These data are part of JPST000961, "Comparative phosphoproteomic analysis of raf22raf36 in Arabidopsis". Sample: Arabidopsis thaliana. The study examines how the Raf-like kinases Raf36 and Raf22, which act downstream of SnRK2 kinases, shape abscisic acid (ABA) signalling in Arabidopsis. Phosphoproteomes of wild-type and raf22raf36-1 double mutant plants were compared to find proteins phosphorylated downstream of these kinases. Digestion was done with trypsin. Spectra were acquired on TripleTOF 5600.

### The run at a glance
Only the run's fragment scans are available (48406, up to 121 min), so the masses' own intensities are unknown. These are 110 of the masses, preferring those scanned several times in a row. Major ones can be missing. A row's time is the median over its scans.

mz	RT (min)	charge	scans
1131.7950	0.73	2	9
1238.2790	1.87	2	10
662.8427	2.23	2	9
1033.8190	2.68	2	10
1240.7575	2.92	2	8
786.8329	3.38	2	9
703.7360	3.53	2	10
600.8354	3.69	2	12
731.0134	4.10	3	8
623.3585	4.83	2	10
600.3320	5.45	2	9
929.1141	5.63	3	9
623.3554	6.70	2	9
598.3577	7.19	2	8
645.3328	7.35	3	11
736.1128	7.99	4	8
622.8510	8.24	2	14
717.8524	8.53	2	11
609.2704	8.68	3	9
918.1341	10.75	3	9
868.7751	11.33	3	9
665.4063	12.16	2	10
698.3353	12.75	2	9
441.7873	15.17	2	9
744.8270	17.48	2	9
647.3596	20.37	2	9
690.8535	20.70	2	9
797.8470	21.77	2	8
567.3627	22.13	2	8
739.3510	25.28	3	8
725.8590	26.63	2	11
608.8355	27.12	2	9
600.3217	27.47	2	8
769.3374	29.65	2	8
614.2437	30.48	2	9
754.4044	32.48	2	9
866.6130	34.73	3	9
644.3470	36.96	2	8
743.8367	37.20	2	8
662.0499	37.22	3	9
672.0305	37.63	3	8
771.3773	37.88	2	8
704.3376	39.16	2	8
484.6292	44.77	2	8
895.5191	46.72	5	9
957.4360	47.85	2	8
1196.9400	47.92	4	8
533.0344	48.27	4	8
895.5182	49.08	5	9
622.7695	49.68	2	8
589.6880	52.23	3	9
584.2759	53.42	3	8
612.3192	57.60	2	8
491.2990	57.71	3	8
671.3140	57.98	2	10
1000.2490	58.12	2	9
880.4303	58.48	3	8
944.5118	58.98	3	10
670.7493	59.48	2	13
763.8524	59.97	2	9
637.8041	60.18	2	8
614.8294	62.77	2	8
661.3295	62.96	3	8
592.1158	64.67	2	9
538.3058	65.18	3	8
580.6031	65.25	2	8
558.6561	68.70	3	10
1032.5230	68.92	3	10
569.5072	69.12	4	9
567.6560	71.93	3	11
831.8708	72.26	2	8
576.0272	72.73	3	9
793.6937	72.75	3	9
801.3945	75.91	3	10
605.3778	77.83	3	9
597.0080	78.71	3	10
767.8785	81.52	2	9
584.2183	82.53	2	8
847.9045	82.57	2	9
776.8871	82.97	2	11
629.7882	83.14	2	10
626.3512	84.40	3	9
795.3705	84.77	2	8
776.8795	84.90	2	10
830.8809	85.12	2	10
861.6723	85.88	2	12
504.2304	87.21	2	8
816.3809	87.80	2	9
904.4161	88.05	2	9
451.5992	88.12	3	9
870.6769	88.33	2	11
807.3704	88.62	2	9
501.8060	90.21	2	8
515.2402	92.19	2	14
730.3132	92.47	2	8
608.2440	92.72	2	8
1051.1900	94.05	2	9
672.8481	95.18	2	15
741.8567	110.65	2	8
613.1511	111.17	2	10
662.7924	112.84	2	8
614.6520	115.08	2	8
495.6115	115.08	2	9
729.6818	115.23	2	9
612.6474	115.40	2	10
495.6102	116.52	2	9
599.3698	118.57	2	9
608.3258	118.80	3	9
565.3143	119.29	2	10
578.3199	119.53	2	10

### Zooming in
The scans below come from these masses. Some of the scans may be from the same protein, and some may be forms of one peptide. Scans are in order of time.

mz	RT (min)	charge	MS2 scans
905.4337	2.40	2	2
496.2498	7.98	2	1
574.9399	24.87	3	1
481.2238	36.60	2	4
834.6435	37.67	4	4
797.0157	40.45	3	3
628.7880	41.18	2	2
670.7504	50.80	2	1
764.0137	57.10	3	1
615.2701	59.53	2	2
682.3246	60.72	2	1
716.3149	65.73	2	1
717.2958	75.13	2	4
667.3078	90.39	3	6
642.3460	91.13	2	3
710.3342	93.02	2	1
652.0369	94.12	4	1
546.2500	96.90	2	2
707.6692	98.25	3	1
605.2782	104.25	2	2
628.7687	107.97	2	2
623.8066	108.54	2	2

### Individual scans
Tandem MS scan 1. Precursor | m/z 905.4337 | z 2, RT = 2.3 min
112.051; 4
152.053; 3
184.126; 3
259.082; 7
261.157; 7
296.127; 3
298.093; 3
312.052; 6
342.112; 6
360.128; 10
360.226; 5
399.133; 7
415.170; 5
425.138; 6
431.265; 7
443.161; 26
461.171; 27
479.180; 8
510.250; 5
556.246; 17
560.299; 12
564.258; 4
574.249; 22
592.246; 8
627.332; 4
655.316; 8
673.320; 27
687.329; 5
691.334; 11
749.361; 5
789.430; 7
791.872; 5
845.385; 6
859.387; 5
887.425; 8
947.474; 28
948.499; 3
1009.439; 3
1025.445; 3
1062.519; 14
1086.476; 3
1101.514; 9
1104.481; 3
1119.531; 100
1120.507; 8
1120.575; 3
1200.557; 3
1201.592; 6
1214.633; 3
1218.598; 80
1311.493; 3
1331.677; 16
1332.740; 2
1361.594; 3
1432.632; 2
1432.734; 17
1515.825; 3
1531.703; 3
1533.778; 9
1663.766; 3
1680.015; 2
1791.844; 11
Interpreted peaks: y11 1119.53, y12 1218.60, y9 947.47, b4-H2O 461.17, b6-H2O 673.32, b5-H2O 574.25, y14 1432.73, y13 1331.68, y10 1062.52, y5 560.30, b6 691.33, b3-H2O 360.13, y15 1533.78, y11-H2O 1101.51, b4 479.18, y4 431.27, y2 261.16, y12-NH3 1201.59, b8-H2O 845.39, y3 360.23, b6-CH4SO 627.33, b16 1663.77, b11-H2O 1104.48, b13-H2O 1361.59, b15-H2O 1531.70, b14-H2O 1432.63
Sequence: EM(ox)TTIVGDGTTQEAVNK
Est. probability: 99%
From: Chaperonin 60 subunit beta 2, chloroplastic (CPN60B2, Q9LJE4)

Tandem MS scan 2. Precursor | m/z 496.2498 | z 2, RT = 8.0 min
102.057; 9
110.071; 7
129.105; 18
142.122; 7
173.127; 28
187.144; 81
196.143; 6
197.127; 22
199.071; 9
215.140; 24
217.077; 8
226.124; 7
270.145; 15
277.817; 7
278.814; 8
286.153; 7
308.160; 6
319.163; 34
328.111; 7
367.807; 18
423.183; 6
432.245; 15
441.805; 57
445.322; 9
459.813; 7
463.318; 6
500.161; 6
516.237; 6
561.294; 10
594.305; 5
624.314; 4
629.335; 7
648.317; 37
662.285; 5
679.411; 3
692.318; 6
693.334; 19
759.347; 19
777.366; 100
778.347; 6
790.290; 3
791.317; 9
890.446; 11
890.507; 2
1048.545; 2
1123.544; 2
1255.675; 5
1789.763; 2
Interpreted peaks: y7 777.37, a2 187.14, y6 648.32, y3 319.16, b2 215.14, b2-H2O 197.13, y7-H2O 759.35, y4 432.25, y8 890.45, y5 561.29
Sequence: TLESELGDK
Est. probability: 99%
From: Glutathione S-transferase U19 (GSTU19, Q9ZRW8) (or a close relative)

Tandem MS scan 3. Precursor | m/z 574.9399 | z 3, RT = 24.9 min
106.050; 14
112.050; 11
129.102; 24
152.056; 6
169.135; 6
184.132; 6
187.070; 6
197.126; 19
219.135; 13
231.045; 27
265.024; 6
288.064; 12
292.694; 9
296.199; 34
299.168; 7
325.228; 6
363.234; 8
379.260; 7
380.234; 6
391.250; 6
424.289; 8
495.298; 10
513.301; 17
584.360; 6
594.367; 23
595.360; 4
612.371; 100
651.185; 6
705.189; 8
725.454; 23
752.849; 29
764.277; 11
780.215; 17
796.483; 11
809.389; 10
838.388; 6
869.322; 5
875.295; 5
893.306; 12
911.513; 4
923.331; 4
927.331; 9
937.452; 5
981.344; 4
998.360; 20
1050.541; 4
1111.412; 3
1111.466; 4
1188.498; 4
Interpreted peaks: b6 612.37, internal-PVV 296.20, b12++ 752.85, b7 725.45, b6-H2O 594.37, y7 998.36, b5 513.30, y1 106.05, y2 219.14, b8 796.48, b5-H2O 495.30, b13++ 809.39, y6 927.33, b7++ 363.23, b3-H2O 299.17, internal-AD 187.07, b9 911.51, y7-NH3 981.34
Sequence: TSKPVVIADC(gsh)GQIS
Est. probability: 85%
From: Peptidyl-prolyl cis-trans isomerase CYP19-1 (CYP19-1, Q38900)

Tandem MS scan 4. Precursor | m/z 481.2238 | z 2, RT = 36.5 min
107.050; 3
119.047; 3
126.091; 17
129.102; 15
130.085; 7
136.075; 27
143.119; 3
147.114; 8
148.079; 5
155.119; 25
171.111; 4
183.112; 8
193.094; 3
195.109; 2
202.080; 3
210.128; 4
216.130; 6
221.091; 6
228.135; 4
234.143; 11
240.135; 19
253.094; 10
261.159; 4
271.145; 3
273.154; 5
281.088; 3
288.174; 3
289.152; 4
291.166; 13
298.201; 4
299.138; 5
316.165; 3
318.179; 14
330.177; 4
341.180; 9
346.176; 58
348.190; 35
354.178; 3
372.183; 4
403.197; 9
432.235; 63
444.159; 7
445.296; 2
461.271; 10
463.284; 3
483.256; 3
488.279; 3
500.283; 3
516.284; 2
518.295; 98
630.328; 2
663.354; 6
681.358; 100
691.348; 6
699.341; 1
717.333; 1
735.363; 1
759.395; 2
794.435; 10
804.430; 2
Interpreted peaks: y7 681.36, y6 518.30, parent-H3PO4++ 432.24, b3-H3PO4 346.18, y4 348.19, Imm-Y 136.08, y1-H2O 129.10, y3 291.17, y2 234.14, y5 461.27, a2 253.09, y8 794.44, b4-H3PO4 403.20, y7++ 341.18, b2-H3PO4 183.11, y1 147.11, b3 444.16, y1-NH3 130.09, y7-H2O 663.35, internal-YG 221.09, y3-H2O 273.15, y4-H2O 330.18, internal-GL 171.11, internal-GLG 228.14, b2 281.09, y6-H2O 500.28, internal-GL-CO 143.12, internal-GGS 202.08, b5-H3PO4 516.28, b7-H3PO4 630.33
Sequence: S(ph)LYGLGGSK
Est. probability: 99%
From: Keratin, type II cytoskeletal 6A (KRT6A, P02538, Homo sapiens) (or a close relative), a common contaminant

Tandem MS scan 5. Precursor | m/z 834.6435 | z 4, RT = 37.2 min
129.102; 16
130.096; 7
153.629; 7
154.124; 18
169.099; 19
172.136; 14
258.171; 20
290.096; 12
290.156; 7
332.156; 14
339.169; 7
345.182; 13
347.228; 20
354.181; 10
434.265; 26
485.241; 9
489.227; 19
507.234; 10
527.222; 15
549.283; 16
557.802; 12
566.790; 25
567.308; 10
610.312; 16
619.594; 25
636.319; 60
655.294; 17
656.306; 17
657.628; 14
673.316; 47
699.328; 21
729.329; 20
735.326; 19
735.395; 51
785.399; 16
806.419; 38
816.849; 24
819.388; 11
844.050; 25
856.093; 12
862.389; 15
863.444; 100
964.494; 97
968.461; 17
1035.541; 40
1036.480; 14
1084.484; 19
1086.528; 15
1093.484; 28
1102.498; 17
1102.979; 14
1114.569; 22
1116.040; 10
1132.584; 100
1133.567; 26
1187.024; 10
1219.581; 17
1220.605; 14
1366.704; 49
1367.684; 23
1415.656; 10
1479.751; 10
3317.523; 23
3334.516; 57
Interpreted peaks: y9 863.44, y12 1132.58, y10 964.49, y6 636.32, y7 735.40, y14 1366.70, b7-H3PO4 673.32, y11 1035.54, y8 806.42, b20-H2O++ 1093.48, y4 434.27, y12++ 566.79, b17+++ 619.59, b24+++ 844.05, b15++ 816.85, y12-H2O 1114.57, b14-H3PO4++ 699.33, y3 347.23, b20+++ 735.33, b5 489.23, b20++ 1102.50, y13++ 610.31, y1-H2O 129.10, y5 549.28, b3 345.18, y12-H2O++ 557.80, internal-SDS 290.10, y27-NH3++ 1415.66, y15 1479.75
Sequence: KTDGSTT(ph)PAYAHGQHHSIFSPATGAVSDSSLK
Est. probability: 65%
Competing matches: KTDGST(ph)TPAYAHGQHHSIFSPATGAVSDSSLK (prob. 30%)
The fragments leave the site open.
From: Phosphoenolpyruvate carboxykinase (ATP) 1 (PCK1, Q9T074)

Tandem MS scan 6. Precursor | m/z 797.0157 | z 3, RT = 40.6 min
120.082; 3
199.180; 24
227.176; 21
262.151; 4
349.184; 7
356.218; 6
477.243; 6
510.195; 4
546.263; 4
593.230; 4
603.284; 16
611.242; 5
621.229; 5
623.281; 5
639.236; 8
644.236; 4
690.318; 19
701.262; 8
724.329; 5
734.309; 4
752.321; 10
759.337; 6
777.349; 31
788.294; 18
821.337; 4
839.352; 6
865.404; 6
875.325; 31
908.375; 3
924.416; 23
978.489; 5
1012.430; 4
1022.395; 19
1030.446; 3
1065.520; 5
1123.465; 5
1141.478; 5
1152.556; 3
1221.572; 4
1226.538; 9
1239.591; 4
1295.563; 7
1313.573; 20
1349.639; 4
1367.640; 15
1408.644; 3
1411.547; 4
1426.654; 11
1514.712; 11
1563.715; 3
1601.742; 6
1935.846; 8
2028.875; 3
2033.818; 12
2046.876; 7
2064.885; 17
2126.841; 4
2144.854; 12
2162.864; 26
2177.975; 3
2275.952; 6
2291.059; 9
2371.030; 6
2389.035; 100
Interpreted peaks: parent 2389.04, y8-H3PO4 777.35, y8 875.33, y20 2162.86, a2 199.18, y9-H3PO4 924.42, b2 227.18, y13-H3PO4 1313.57, y7-H3PO4 690.32, y9 1022.40, y7 788.29, y20-H3PO4 2064.89, y6-H3PO4 603.28, b13 1367.64, y19 2033.82, y20-H2O 2144.85, y14-H3PO4 1426.65, b14 1514.71, y12-H3PO4 1226.54, y6 701.26, y19-H3PO4 1935.85, y3 349.18, y4 477.24, b3 356.22, b8 865.40, y21 2275.95, b15 1601.74, b9 978.49, b10 1065.52, y13 1411.55, b13-H2O 1349.64, b12 1239.59, b12-H2O 1221.57, y5 644.24, y5-H3PO4 546.26, y2 262.15, Imm-F 120.08, b11 1152.56, y21-H3PO4 2177.98, y15-H3PO4 1563.72
Sequence: LLEGEDAHLSSSQFSSGS(ph)QSSR
Est. probability: 98%
From: Keratin, type I cytoskeletal 14 (KRT14, P02533, Homo sapiens) (or a close relative), a common contaminant

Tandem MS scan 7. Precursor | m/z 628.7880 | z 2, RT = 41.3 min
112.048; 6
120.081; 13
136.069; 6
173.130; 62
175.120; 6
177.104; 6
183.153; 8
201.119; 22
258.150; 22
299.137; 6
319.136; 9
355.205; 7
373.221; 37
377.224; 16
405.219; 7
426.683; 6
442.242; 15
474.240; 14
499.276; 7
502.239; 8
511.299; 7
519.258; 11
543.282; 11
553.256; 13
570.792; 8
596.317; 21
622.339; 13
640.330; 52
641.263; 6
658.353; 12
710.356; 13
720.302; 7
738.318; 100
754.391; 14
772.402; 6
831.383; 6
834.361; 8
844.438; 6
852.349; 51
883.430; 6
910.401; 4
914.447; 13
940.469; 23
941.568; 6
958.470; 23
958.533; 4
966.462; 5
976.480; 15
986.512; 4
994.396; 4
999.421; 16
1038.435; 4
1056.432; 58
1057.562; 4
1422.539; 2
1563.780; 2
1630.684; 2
Interpreted peaks: y6 738.32, a2 173.13, y9 1056.43, y6-H3PO4 640.33, y7 852.35, y3 373.22, y9-H3PO4 958.47, y8 999.42, y4-H3PO4 442.24, y7-H3PO4 754.39, Imm-F 120.08, y5-H3PO4 543.28, b5 519.26, b5-NH3 502.24, y7-H2O 834.36, y6-H2O 720.30, b4 405.22, y3-H2O 355.21, y5 641.26, y1 175.12, y7++ 426.68, b9-H3PO4 883.43, y9-H2O 1038.44
Sequence: SIGFNPTS(ph)PTR
Est. probability: 98%
From: CBS domain-containing protein CBSX6 (CBSX6, Q8GZA4)

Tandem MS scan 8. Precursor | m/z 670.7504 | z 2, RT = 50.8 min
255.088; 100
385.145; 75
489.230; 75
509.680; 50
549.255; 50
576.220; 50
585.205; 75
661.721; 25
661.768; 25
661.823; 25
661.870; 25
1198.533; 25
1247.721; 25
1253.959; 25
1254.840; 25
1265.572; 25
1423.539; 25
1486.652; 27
Interpreted peaks: no assignments
Sequence: no reliable match

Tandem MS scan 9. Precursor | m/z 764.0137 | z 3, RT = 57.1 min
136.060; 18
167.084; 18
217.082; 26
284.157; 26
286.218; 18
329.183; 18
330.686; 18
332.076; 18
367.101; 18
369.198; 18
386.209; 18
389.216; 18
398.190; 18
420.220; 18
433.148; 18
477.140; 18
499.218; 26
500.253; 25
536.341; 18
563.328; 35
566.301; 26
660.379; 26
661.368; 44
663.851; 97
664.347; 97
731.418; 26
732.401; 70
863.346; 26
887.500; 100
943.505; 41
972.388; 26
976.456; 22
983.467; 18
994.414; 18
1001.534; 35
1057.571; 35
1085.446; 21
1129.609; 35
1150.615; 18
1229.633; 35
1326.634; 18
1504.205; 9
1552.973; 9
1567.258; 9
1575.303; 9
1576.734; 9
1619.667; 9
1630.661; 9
Interpreted peaks: y9 887.50, y10 1001.53, y6 660.38, y11-NH3++ 566.30, y7 731.42, b8 863.35, y6++ 330.69
Sequence: DM(ox)STVQNAT(ph)PFNGVAPSTTVR selected as M+1
Est. probability: 60%
Competing matches: DM(ox)S(ph)TVQNATPFNGVAPSTTVR selected as M+1 (prob. 5%)
The fragments leave the site open.
From: Nitrilase 1 (NIT1, P32961), if the peptide is right

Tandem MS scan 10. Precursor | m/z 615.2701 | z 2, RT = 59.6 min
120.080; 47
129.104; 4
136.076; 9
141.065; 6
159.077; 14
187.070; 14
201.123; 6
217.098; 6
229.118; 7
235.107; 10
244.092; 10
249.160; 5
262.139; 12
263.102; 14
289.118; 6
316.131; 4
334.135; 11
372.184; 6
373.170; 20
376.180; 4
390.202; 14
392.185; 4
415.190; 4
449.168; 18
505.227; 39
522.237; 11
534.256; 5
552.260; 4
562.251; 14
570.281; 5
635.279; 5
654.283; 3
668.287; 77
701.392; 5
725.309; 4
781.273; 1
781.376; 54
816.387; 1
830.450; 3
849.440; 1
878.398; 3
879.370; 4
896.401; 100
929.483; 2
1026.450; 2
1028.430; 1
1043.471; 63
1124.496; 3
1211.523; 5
Interpreted peaks: y7 896.40, y5 668.29, y8 1043.47, y6 781.38, Imm-F 120.08, y4 505.23, y3-NH3 373.17, b4 449.17, b2 187.07, a2 159.08, internal-FD 263.10, b5 562.25, y3 390.20, y2 262.14, y8++ 522.24, b3 334.14, internal-DQ 244.09, internal-FD-CO 235.11, Imm-Y 136.08, internal-DL 229.12, y3-H2O 372.18, internal-DL-CO 201.12, a5 534.26, y1-H2O 129.10, b3-H2O 316.13, b6 725.31, y7-NH3 879.37, y7-H2O 878.40, y8-NH3 1026.45
Sequence: DAFDLYDQDK
Est. probability: 99%
From: Probable calcium-binding protein CML27 (CML27, Q9LE22)

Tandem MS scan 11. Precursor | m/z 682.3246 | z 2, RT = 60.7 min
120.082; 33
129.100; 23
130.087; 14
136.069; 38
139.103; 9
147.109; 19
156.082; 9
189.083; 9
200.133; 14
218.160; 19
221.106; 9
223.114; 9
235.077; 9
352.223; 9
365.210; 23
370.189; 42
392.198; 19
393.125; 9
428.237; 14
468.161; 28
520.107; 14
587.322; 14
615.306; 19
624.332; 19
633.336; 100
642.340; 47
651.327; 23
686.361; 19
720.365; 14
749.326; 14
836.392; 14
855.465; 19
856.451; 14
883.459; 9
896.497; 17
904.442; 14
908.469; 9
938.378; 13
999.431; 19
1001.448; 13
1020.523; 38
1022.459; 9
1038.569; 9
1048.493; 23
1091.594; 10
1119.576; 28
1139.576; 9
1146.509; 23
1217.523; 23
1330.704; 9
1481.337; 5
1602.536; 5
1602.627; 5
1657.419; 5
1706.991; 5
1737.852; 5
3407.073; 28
Interpreted peaks: parent-H3PO4++ 633.34, b4-H3PO4 370.19, Imm-F 120.08, b4 468.16, b11-H3PO4 1119.58, b10 1146.51, b11 1217.52, y6 686.36, y5 615.31, b9 999.43, y8 896.50, y1-NH3 130.09, b7 749.33
Sequence: GSRS(ph)PLASYFAK
Est. probability: 90%
Competing matches: GS(ph)RSPLASYFAK (prob. 10%)
The fragments leave the site open.
From: PEARLI 4 protein (pEARLI 4, Q39177)

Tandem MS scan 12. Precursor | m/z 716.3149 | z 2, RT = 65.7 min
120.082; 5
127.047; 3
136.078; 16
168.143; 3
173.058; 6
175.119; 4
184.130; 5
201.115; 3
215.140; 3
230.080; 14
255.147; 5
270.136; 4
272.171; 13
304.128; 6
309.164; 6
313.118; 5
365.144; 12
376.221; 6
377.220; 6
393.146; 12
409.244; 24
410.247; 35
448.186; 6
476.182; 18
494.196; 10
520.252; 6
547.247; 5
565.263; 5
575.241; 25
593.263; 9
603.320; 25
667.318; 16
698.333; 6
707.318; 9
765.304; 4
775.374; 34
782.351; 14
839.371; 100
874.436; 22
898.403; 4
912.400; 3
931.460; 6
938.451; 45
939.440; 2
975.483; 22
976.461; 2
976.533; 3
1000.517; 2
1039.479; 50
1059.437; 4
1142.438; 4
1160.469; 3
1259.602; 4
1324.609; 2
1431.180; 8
Interpreted peaks: y7 839.37, y9 1039.48, y8 938.45, y7-CH4SO 775.37, b6-H2O 575.24, b5-H2O 476.18, Imm-Y 136.08, y5 667.32, y6 782.35, b3 230.08, y2 272.17, b4 393.15, a4 365.14, b5 494.20, b6 593.26, parent-H2O++ 707.32, y4 520.25, b2 173.06, y2-NH3 255.15, Imm-F 120.08, a6 565.26, b8 765.30, y1 175.12, b11-H2O 1142.44, b11 1160.47
Sequence: N(deam)GGYTVGDFM(ox)TPR
Est. probability: 99%
From: CBS domain-containing protein CBSX2, chloroplastic (CBSX2, Q9C5D0)

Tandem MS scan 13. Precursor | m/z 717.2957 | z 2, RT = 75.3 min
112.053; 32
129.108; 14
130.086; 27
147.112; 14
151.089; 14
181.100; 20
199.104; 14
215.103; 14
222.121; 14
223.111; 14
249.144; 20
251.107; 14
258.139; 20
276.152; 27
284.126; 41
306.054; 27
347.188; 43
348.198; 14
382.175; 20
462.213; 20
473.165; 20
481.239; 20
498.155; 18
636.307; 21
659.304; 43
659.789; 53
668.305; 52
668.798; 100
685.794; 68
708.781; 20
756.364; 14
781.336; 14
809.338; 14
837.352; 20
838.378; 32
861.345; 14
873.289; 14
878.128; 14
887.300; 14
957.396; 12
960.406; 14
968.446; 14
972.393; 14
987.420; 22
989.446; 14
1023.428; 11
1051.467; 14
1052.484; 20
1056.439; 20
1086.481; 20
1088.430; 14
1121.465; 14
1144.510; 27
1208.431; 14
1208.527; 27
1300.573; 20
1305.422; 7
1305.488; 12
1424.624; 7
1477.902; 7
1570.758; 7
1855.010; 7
Interpreted peaks: parent-H3PO4++ 668.31, y3 347.19, y1-NH3 130.09, y2 276.15, y2-H2O 258.14, y4 462.21, parent-NH3++ 708.78, y7 837.35, b4 498.16, y1 147.11, b7 873.29, b8 972.39, y9 1051.47, y10-NH3 1121.47, y11 1305.49
Sequence: KS(ph)SDVEM(ox)VDAEK
Est. probability: 60%
Competing matches: KSS(ph)DVEM(ox)VDAEK (prob. 35%)
The fragments leave the site open.
From: Nucleolin 1 (NUCL1, Q9FVQ1)

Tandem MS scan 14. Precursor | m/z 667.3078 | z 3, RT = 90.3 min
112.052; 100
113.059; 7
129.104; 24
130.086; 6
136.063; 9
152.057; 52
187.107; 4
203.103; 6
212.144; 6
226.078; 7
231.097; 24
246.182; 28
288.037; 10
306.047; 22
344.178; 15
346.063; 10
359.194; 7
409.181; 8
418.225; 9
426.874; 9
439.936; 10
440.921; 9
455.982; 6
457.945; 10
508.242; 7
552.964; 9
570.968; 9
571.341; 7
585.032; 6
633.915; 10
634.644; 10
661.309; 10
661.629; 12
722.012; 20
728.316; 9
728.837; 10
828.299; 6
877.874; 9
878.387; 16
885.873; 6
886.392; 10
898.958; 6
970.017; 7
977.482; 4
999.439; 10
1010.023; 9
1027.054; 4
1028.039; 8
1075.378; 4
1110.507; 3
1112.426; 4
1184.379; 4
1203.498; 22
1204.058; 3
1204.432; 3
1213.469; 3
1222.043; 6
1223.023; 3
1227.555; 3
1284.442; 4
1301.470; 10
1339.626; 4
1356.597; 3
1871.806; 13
Interpreted peaks: y2 246.18, y11-H3PO4 1203.50, y3-NH3 344.18, y16 1871.81, parent-NH3+++ 661.63, y11 1301.47, y6 661.31, parent-H3PO4+++ 634.64, y4 418.23, b15++ 877.87, b5 571.34, b3 359.19, y15++ 885.87, y1-NH3 130.09, y7 828.30, y9 1075.38, y11-NH3 1284.44, y10 1204.43
Sequence: KTEIVKPESC(cam)S(ph)NEGDVK
Est. probability: 75%
Competing matches: KTEIVKPES(ph)C(cam)SNEGDVK (prob. 25%)
The fragments leave the site open.
From: Uncharacterized protein (AXX17_At4g22610, A0A178UYG5)

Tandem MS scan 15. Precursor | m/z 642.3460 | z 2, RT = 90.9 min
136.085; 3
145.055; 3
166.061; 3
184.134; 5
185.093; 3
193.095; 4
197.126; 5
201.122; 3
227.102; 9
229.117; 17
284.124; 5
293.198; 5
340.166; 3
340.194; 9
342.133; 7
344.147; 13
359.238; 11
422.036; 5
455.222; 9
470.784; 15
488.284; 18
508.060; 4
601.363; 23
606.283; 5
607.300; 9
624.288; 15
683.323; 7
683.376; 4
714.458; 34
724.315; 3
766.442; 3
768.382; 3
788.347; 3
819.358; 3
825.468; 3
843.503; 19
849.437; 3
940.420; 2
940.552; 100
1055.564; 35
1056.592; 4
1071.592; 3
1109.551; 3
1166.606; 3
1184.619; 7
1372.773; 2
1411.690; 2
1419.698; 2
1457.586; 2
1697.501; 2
Interpreted peaks: y8 940.55, y9 1055.56, y6 714.46, y5 601.36, y7 843.50, y4 488.28, b2 229.12, y8++ 470.78, b3 344.15, y3 359.24, internal-PE 227.10, b6 683.32, y10 1184.62, internal-EDP 342.13, a2 201.12, y7-H2O 825.47, b10 1109.55, y10-H2O 1166.61
Sequence: VEDPELLEAIR
Est. probability: 99%
From: ACT domain-containing protein ACR11 (ACR11, Q9FZ47)

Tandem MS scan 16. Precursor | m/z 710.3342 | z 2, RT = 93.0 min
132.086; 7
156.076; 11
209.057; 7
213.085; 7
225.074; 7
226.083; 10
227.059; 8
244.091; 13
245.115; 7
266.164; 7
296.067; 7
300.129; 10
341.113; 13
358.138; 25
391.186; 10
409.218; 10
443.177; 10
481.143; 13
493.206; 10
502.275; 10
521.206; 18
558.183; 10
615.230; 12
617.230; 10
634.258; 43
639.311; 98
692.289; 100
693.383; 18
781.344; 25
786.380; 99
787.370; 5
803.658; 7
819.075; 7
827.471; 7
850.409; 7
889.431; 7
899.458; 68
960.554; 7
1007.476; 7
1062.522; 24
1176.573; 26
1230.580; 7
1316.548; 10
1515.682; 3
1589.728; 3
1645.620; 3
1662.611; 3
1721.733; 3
Interpreted peaks: y7 786.38, y6 639.31, y8 899.46, y10 1176.57, b6 781.34, b3 358.14, y9 1062.52, b4 521.21, b2 244.09, b3-NH3 341.11, y1 156.08, b2-H2O 226.08, y4-H2O 409.22, a4 493.21, internal-PD 213.09
Sequence: NENYLFPDTIGH
Est. probability: 99%
From: Major latex protein, putative (Q8L942)

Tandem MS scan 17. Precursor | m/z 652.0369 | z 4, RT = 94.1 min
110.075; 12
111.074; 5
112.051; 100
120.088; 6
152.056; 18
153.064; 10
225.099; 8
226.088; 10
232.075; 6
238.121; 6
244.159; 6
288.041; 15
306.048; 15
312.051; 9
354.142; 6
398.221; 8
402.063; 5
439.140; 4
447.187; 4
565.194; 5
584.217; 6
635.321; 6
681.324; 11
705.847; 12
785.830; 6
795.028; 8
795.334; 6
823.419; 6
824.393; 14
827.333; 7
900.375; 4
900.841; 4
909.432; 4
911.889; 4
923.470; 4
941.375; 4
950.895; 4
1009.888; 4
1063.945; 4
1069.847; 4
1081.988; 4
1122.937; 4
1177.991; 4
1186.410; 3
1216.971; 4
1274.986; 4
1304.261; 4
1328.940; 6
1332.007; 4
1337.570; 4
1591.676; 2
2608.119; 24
Interpreted peaks: y6 681.32, b2 225.10, y3 398.22, b7 827.33, y8 823.42, b3 354.14, b5-H2O 565.19, b9 941.38
Sequence: SHEDNPFGGHTDDHHVAAPADHNK
Est. probability: 90%
From: Protein SIEVE ELEMENT OCCLUSION A (SEOA, Q93XX2)

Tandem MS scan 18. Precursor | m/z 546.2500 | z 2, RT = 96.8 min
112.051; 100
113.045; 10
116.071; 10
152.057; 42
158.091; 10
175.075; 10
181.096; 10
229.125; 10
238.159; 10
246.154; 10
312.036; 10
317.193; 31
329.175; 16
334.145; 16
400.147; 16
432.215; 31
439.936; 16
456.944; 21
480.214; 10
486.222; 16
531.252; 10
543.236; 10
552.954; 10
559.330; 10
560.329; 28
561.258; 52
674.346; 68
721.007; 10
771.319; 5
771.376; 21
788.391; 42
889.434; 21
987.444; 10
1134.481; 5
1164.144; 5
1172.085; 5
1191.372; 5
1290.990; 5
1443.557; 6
Interpreted peaks: y6 674.35, y5 561.26, y7 788.39, y3 317.19, y4 432.22, y7-NH3 771.38, y8 889.43, b4-H2O 400.15, y1-NH3 158.09, y2-NH3 229.13, y2 246.15, b5 531.25
Sequence: DSTNLEDAAR
Est. probability: 99%
From: CBS domain-containing protein CBSX2, chloroplastic (CBSX2, Q9C5D0)

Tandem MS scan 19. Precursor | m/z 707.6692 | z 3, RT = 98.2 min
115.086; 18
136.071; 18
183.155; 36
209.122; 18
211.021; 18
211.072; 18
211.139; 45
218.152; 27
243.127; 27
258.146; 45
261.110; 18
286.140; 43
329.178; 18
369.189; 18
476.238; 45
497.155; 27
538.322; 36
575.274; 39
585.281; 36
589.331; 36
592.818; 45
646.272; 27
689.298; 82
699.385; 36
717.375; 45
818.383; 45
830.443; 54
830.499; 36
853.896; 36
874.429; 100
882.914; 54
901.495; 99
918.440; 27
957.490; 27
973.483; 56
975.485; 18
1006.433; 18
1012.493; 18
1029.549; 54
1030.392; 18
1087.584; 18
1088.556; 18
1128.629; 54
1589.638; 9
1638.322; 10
Interpreted peaks: y8 901.50, y13++ 882.91, y9 1029.55, y10 1128.63, a3 258.15, y4 476.24, y6 717.38, y12++ 818.38, b3 286.14, b6 585.28, y5 589.33, y2 218.15, y14++ 918.44, y3-H2O 329.18
Sequence: ADVAEVC(gsh)VQALQLEEAK
Est. probability: 90%
From: Uncharacterized protein At2g37660, chloroplastic (At2g37660, O80934)

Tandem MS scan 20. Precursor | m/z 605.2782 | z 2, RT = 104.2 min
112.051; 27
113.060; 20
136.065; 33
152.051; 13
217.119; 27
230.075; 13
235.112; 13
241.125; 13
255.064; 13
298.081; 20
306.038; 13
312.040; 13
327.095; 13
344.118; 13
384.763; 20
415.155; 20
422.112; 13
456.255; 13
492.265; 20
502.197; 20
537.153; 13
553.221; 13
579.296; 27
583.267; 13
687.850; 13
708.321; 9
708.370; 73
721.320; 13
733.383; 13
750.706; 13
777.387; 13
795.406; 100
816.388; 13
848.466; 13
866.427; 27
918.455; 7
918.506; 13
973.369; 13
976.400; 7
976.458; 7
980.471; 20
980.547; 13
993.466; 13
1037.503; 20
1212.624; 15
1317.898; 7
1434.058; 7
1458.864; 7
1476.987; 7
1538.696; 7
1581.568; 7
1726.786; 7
Interpreted peaks: y7 795.41, y6 708.37, y2 217.12, y8 866.43, b4 415.16, b5 502.20, y9 980.47, b2 230.08, b3-NH3 327.10, b3 344.12, y4-H2O 456.26, y7-H2O 777.39, b9-NH3 976.40
Sequence: DNNASSFTRPT
Est. probability: 99%
From: Rho-N domain-containing protein 1, chloroplastic (RHON1, Q94K75)

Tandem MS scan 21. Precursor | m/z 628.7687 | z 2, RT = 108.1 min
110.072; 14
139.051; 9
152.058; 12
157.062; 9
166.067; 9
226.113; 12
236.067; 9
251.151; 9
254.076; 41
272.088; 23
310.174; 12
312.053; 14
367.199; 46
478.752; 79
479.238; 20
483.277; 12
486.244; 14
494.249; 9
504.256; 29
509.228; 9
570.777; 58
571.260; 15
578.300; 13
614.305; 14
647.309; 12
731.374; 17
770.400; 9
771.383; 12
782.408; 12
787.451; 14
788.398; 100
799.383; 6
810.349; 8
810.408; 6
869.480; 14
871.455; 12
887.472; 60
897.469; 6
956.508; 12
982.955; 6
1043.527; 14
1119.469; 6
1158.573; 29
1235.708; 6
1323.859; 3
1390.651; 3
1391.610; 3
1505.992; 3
Interpreted peaks: y7 788.40, y9-H3PO4++ 478.75, y8 887.47, y3 367.20, y4 504.26, b3-H3PO4 272.09, y6 731.37, y10++ 571.26, Imm-H 110.07, y4-H2O 486.24, y10-H3PO4 1043.53, y2 310.17, y7-NH3 771.38, y9-H3PO4 956.51, internal-LH 251.15
Sequence: DSS(ph)VGNLHGYK
Est. probability: 85%
Competing matches: DS(ph)SVGNLHGYK (prob. 10%)
The fragments leave the site open.
From: RAF-like serine/threonine-protein kinase 20 (RAF20, Q9SAJ2)

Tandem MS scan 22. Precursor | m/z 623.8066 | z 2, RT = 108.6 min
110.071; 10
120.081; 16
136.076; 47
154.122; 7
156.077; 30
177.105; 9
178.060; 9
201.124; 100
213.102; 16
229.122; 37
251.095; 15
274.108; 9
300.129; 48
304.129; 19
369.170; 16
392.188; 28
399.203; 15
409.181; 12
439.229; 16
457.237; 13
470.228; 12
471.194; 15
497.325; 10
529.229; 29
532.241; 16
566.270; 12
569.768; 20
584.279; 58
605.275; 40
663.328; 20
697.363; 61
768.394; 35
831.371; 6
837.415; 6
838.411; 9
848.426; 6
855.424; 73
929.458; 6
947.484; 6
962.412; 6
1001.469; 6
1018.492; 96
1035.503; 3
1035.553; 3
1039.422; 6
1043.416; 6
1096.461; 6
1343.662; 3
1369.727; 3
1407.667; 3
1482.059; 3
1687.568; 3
Interpreted peaks: a2 201.12, y10 1018.49, y9 855.42, y7 697.36, y6 584.28, y3 300.13, Imm-Y 136.08, b2 229.12, y8 768.39, y1 156.08, b3 392.19, b6 663.33, y2 213.10, b5-H2O 532.24, y4 399.20, y5 470.23, y6-H2O 566.27, Imm-H 110.07, y9-NH3 838.41, b8 848.43, y9-H2O 837.42, b9-H2O 929.46, b9 947.48, y10-NH3 1001.47
Sequence: DIYSALNAVSGH
Est. probability: 99%
From: Photosystem II repair protein PSB27-H1, chloroplastic (PSB27-1, Q9LR64)

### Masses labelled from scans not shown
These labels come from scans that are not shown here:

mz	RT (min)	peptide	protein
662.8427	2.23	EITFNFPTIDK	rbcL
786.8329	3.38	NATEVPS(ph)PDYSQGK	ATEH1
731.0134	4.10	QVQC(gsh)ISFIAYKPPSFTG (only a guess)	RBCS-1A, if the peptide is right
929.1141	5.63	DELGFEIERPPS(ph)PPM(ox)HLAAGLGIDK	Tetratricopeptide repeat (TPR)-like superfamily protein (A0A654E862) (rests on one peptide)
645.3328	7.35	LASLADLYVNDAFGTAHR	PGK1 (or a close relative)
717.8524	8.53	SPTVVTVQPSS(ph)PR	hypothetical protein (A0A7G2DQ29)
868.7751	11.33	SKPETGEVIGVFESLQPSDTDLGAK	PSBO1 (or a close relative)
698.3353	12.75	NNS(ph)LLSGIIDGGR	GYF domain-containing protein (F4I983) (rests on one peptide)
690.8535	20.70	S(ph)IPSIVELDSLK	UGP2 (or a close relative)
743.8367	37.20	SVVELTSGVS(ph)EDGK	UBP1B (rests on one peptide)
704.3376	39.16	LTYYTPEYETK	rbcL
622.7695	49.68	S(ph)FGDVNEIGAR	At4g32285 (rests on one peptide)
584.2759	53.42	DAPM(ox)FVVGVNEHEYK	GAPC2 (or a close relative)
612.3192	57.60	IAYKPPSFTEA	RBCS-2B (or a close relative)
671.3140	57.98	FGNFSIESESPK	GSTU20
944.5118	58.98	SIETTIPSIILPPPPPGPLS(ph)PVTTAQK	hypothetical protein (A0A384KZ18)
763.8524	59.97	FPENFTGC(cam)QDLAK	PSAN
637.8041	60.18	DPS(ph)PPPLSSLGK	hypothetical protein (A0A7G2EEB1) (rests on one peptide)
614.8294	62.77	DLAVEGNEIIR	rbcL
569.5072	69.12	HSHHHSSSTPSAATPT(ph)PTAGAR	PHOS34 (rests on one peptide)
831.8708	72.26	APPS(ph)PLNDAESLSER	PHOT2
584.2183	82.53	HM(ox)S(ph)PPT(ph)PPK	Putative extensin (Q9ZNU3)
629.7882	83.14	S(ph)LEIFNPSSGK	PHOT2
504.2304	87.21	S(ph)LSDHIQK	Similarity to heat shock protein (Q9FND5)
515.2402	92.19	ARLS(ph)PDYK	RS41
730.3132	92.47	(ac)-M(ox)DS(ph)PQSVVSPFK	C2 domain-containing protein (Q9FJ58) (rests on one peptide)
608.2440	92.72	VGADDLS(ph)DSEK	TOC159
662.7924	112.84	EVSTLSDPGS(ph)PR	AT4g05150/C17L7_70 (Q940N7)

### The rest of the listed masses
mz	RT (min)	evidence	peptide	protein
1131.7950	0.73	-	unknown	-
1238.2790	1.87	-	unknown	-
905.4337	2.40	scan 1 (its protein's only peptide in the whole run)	EM(ox)TTIVGDGTTQEAVNK	CPN60B2 (rests on one peptide)
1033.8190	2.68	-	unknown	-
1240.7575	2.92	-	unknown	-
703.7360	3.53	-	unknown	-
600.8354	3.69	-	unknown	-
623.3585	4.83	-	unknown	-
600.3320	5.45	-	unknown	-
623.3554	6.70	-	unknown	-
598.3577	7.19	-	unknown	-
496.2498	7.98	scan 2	TLESELGDK	GSTU19 (or a close relative)
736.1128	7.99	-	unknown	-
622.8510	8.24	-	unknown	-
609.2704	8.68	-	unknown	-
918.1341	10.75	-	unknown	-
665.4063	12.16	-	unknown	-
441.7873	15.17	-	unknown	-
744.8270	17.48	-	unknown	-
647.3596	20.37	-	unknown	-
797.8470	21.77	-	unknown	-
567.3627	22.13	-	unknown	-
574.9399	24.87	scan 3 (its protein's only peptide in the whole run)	TSKPVVIADC(gsh)GQIS	CYP19-1 (rests on one peptide)
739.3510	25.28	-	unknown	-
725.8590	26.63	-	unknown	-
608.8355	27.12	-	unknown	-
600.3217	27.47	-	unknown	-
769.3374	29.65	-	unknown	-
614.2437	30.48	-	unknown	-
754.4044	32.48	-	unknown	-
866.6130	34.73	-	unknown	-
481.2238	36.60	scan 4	S(ph)LYGLGGSK	KRT6A of Homo sapiens (or a close relative), a contaminant
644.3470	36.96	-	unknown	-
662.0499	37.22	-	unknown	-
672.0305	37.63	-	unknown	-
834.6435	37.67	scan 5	KTDGSTT(ph)PAYAHGQHHSIFSPATGAVSDSSLK (site uncertain)	PCK1
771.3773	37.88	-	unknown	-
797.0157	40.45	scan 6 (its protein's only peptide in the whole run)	LLEGEDAHLSSSQFSSGS(ph)QSSR	KRT14 of Homo sapiens (or a close relative), a contaminant (rests on one peptide)
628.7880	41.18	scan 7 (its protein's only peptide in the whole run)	SIGFNPTS(ph)PTR	CBSX6 (rests on one peptide)
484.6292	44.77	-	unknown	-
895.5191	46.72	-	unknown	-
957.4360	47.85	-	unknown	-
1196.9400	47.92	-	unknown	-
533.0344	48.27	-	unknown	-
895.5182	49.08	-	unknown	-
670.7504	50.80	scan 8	unknown	-
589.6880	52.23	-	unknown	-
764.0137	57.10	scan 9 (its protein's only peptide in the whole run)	DM(ox)STVQNAT(ph)PFNGVAPSTTVR selected as M+1 (uncertain)	NIT1, if the peptide is right (rests on one peptide)
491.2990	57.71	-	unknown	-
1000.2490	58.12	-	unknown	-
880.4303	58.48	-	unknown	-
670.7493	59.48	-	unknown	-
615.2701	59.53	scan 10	DAFDLYDQDK	CML27
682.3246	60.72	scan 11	GSRS(ph)PLASYFAK (site uncertain)	pEARLI 4
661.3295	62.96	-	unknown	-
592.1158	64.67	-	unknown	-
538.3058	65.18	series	probably a PEG-type polymer or detergent, in a series 44.026 Da apart in neutral mass	-
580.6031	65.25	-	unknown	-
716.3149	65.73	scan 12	N(deam)GGYTVGDFM(ox)TPR	CBSX2
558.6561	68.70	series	probably a PEG-type polymer or detergent, in a series 44.026 Da apart in neutral mass	-
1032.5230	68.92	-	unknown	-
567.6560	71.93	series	probably a PEG-type polymer or detergent, in a series 44.026 Da apart in neutral mass	-
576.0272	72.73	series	probably a PEG-type polymer or detergent, in a series 44.026 Da apart in neutral mass	-
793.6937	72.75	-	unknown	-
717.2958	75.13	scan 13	KS(ph)SDVEM(ox)VDAEK (site uncertain)	NUCL1
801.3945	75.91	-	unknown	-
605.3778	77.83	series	probably a PEG-type polymer or detergent, in a series 44.026 Da apart in neutral mass	-
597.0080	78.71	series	probably a PEG-type polymer or detergent, in a series 44.026 Da apart in neutral mass	-
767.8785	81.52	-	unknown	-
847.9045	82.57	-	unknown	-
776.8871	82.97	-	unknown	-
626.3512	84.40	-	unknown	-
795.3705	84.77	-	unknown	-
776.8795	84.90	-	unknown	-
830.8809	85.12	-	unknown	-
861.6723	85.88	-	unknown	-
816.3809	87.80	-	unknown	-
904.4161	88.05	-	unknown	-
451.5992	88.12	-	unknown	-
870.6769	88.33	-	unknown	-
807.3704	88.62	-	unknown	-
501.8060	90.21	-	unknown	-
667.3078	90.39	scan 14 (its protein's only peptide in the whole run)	KTEIVKPESC(cam)S(ph)NEGDVK (site uncertain)	Uncharacterized protein (A0A178UYG5) (rests on one peptide)
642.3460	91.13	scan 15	VEDPELLEAIR	ACR11
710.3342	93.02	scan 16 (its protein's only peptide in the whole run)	NENYLFPDTIGH	Major latex protein, putative (Q8L942) (rests on one peptide)
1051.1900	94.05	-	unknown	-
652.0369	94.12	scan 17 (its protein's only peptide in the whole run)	SHEDNPFGGHTDDHHVAAPADHNK	SEOA (rests on one peptide)
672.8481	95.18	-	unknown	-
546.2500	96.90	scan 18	DSTNLEDAAR	CBSX2
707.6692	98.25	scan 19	ADVAEVC(gsh)VQALQLEEAK	At2g37660
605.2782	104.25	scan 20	DNNASSFTRPT	RHON1
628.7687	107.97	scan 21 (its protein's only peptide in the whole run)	DSS(ph)VGNLHGYK (site uncertain)	RAF20 (rests on one peptide)
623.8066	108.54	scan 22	DIYSALNAVSGH	PSB27-1
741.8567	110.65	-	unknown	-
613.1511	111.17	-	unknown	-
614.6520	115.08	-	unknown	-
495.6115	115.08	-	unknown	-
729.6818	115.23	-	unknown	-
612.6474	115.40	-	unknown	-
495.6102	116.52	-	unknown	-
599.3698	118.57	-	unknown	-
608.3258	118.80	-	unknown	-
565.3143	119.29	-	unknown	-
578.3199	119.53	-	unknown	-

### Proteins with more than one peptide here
- Scans 12 and 18: 2 peptides of CBS domain-containing protein CBSX2, chloroplastic (CBSX2, Q9C5D0). These scans cover residues 74-86 and 186-195 of its 238 residues.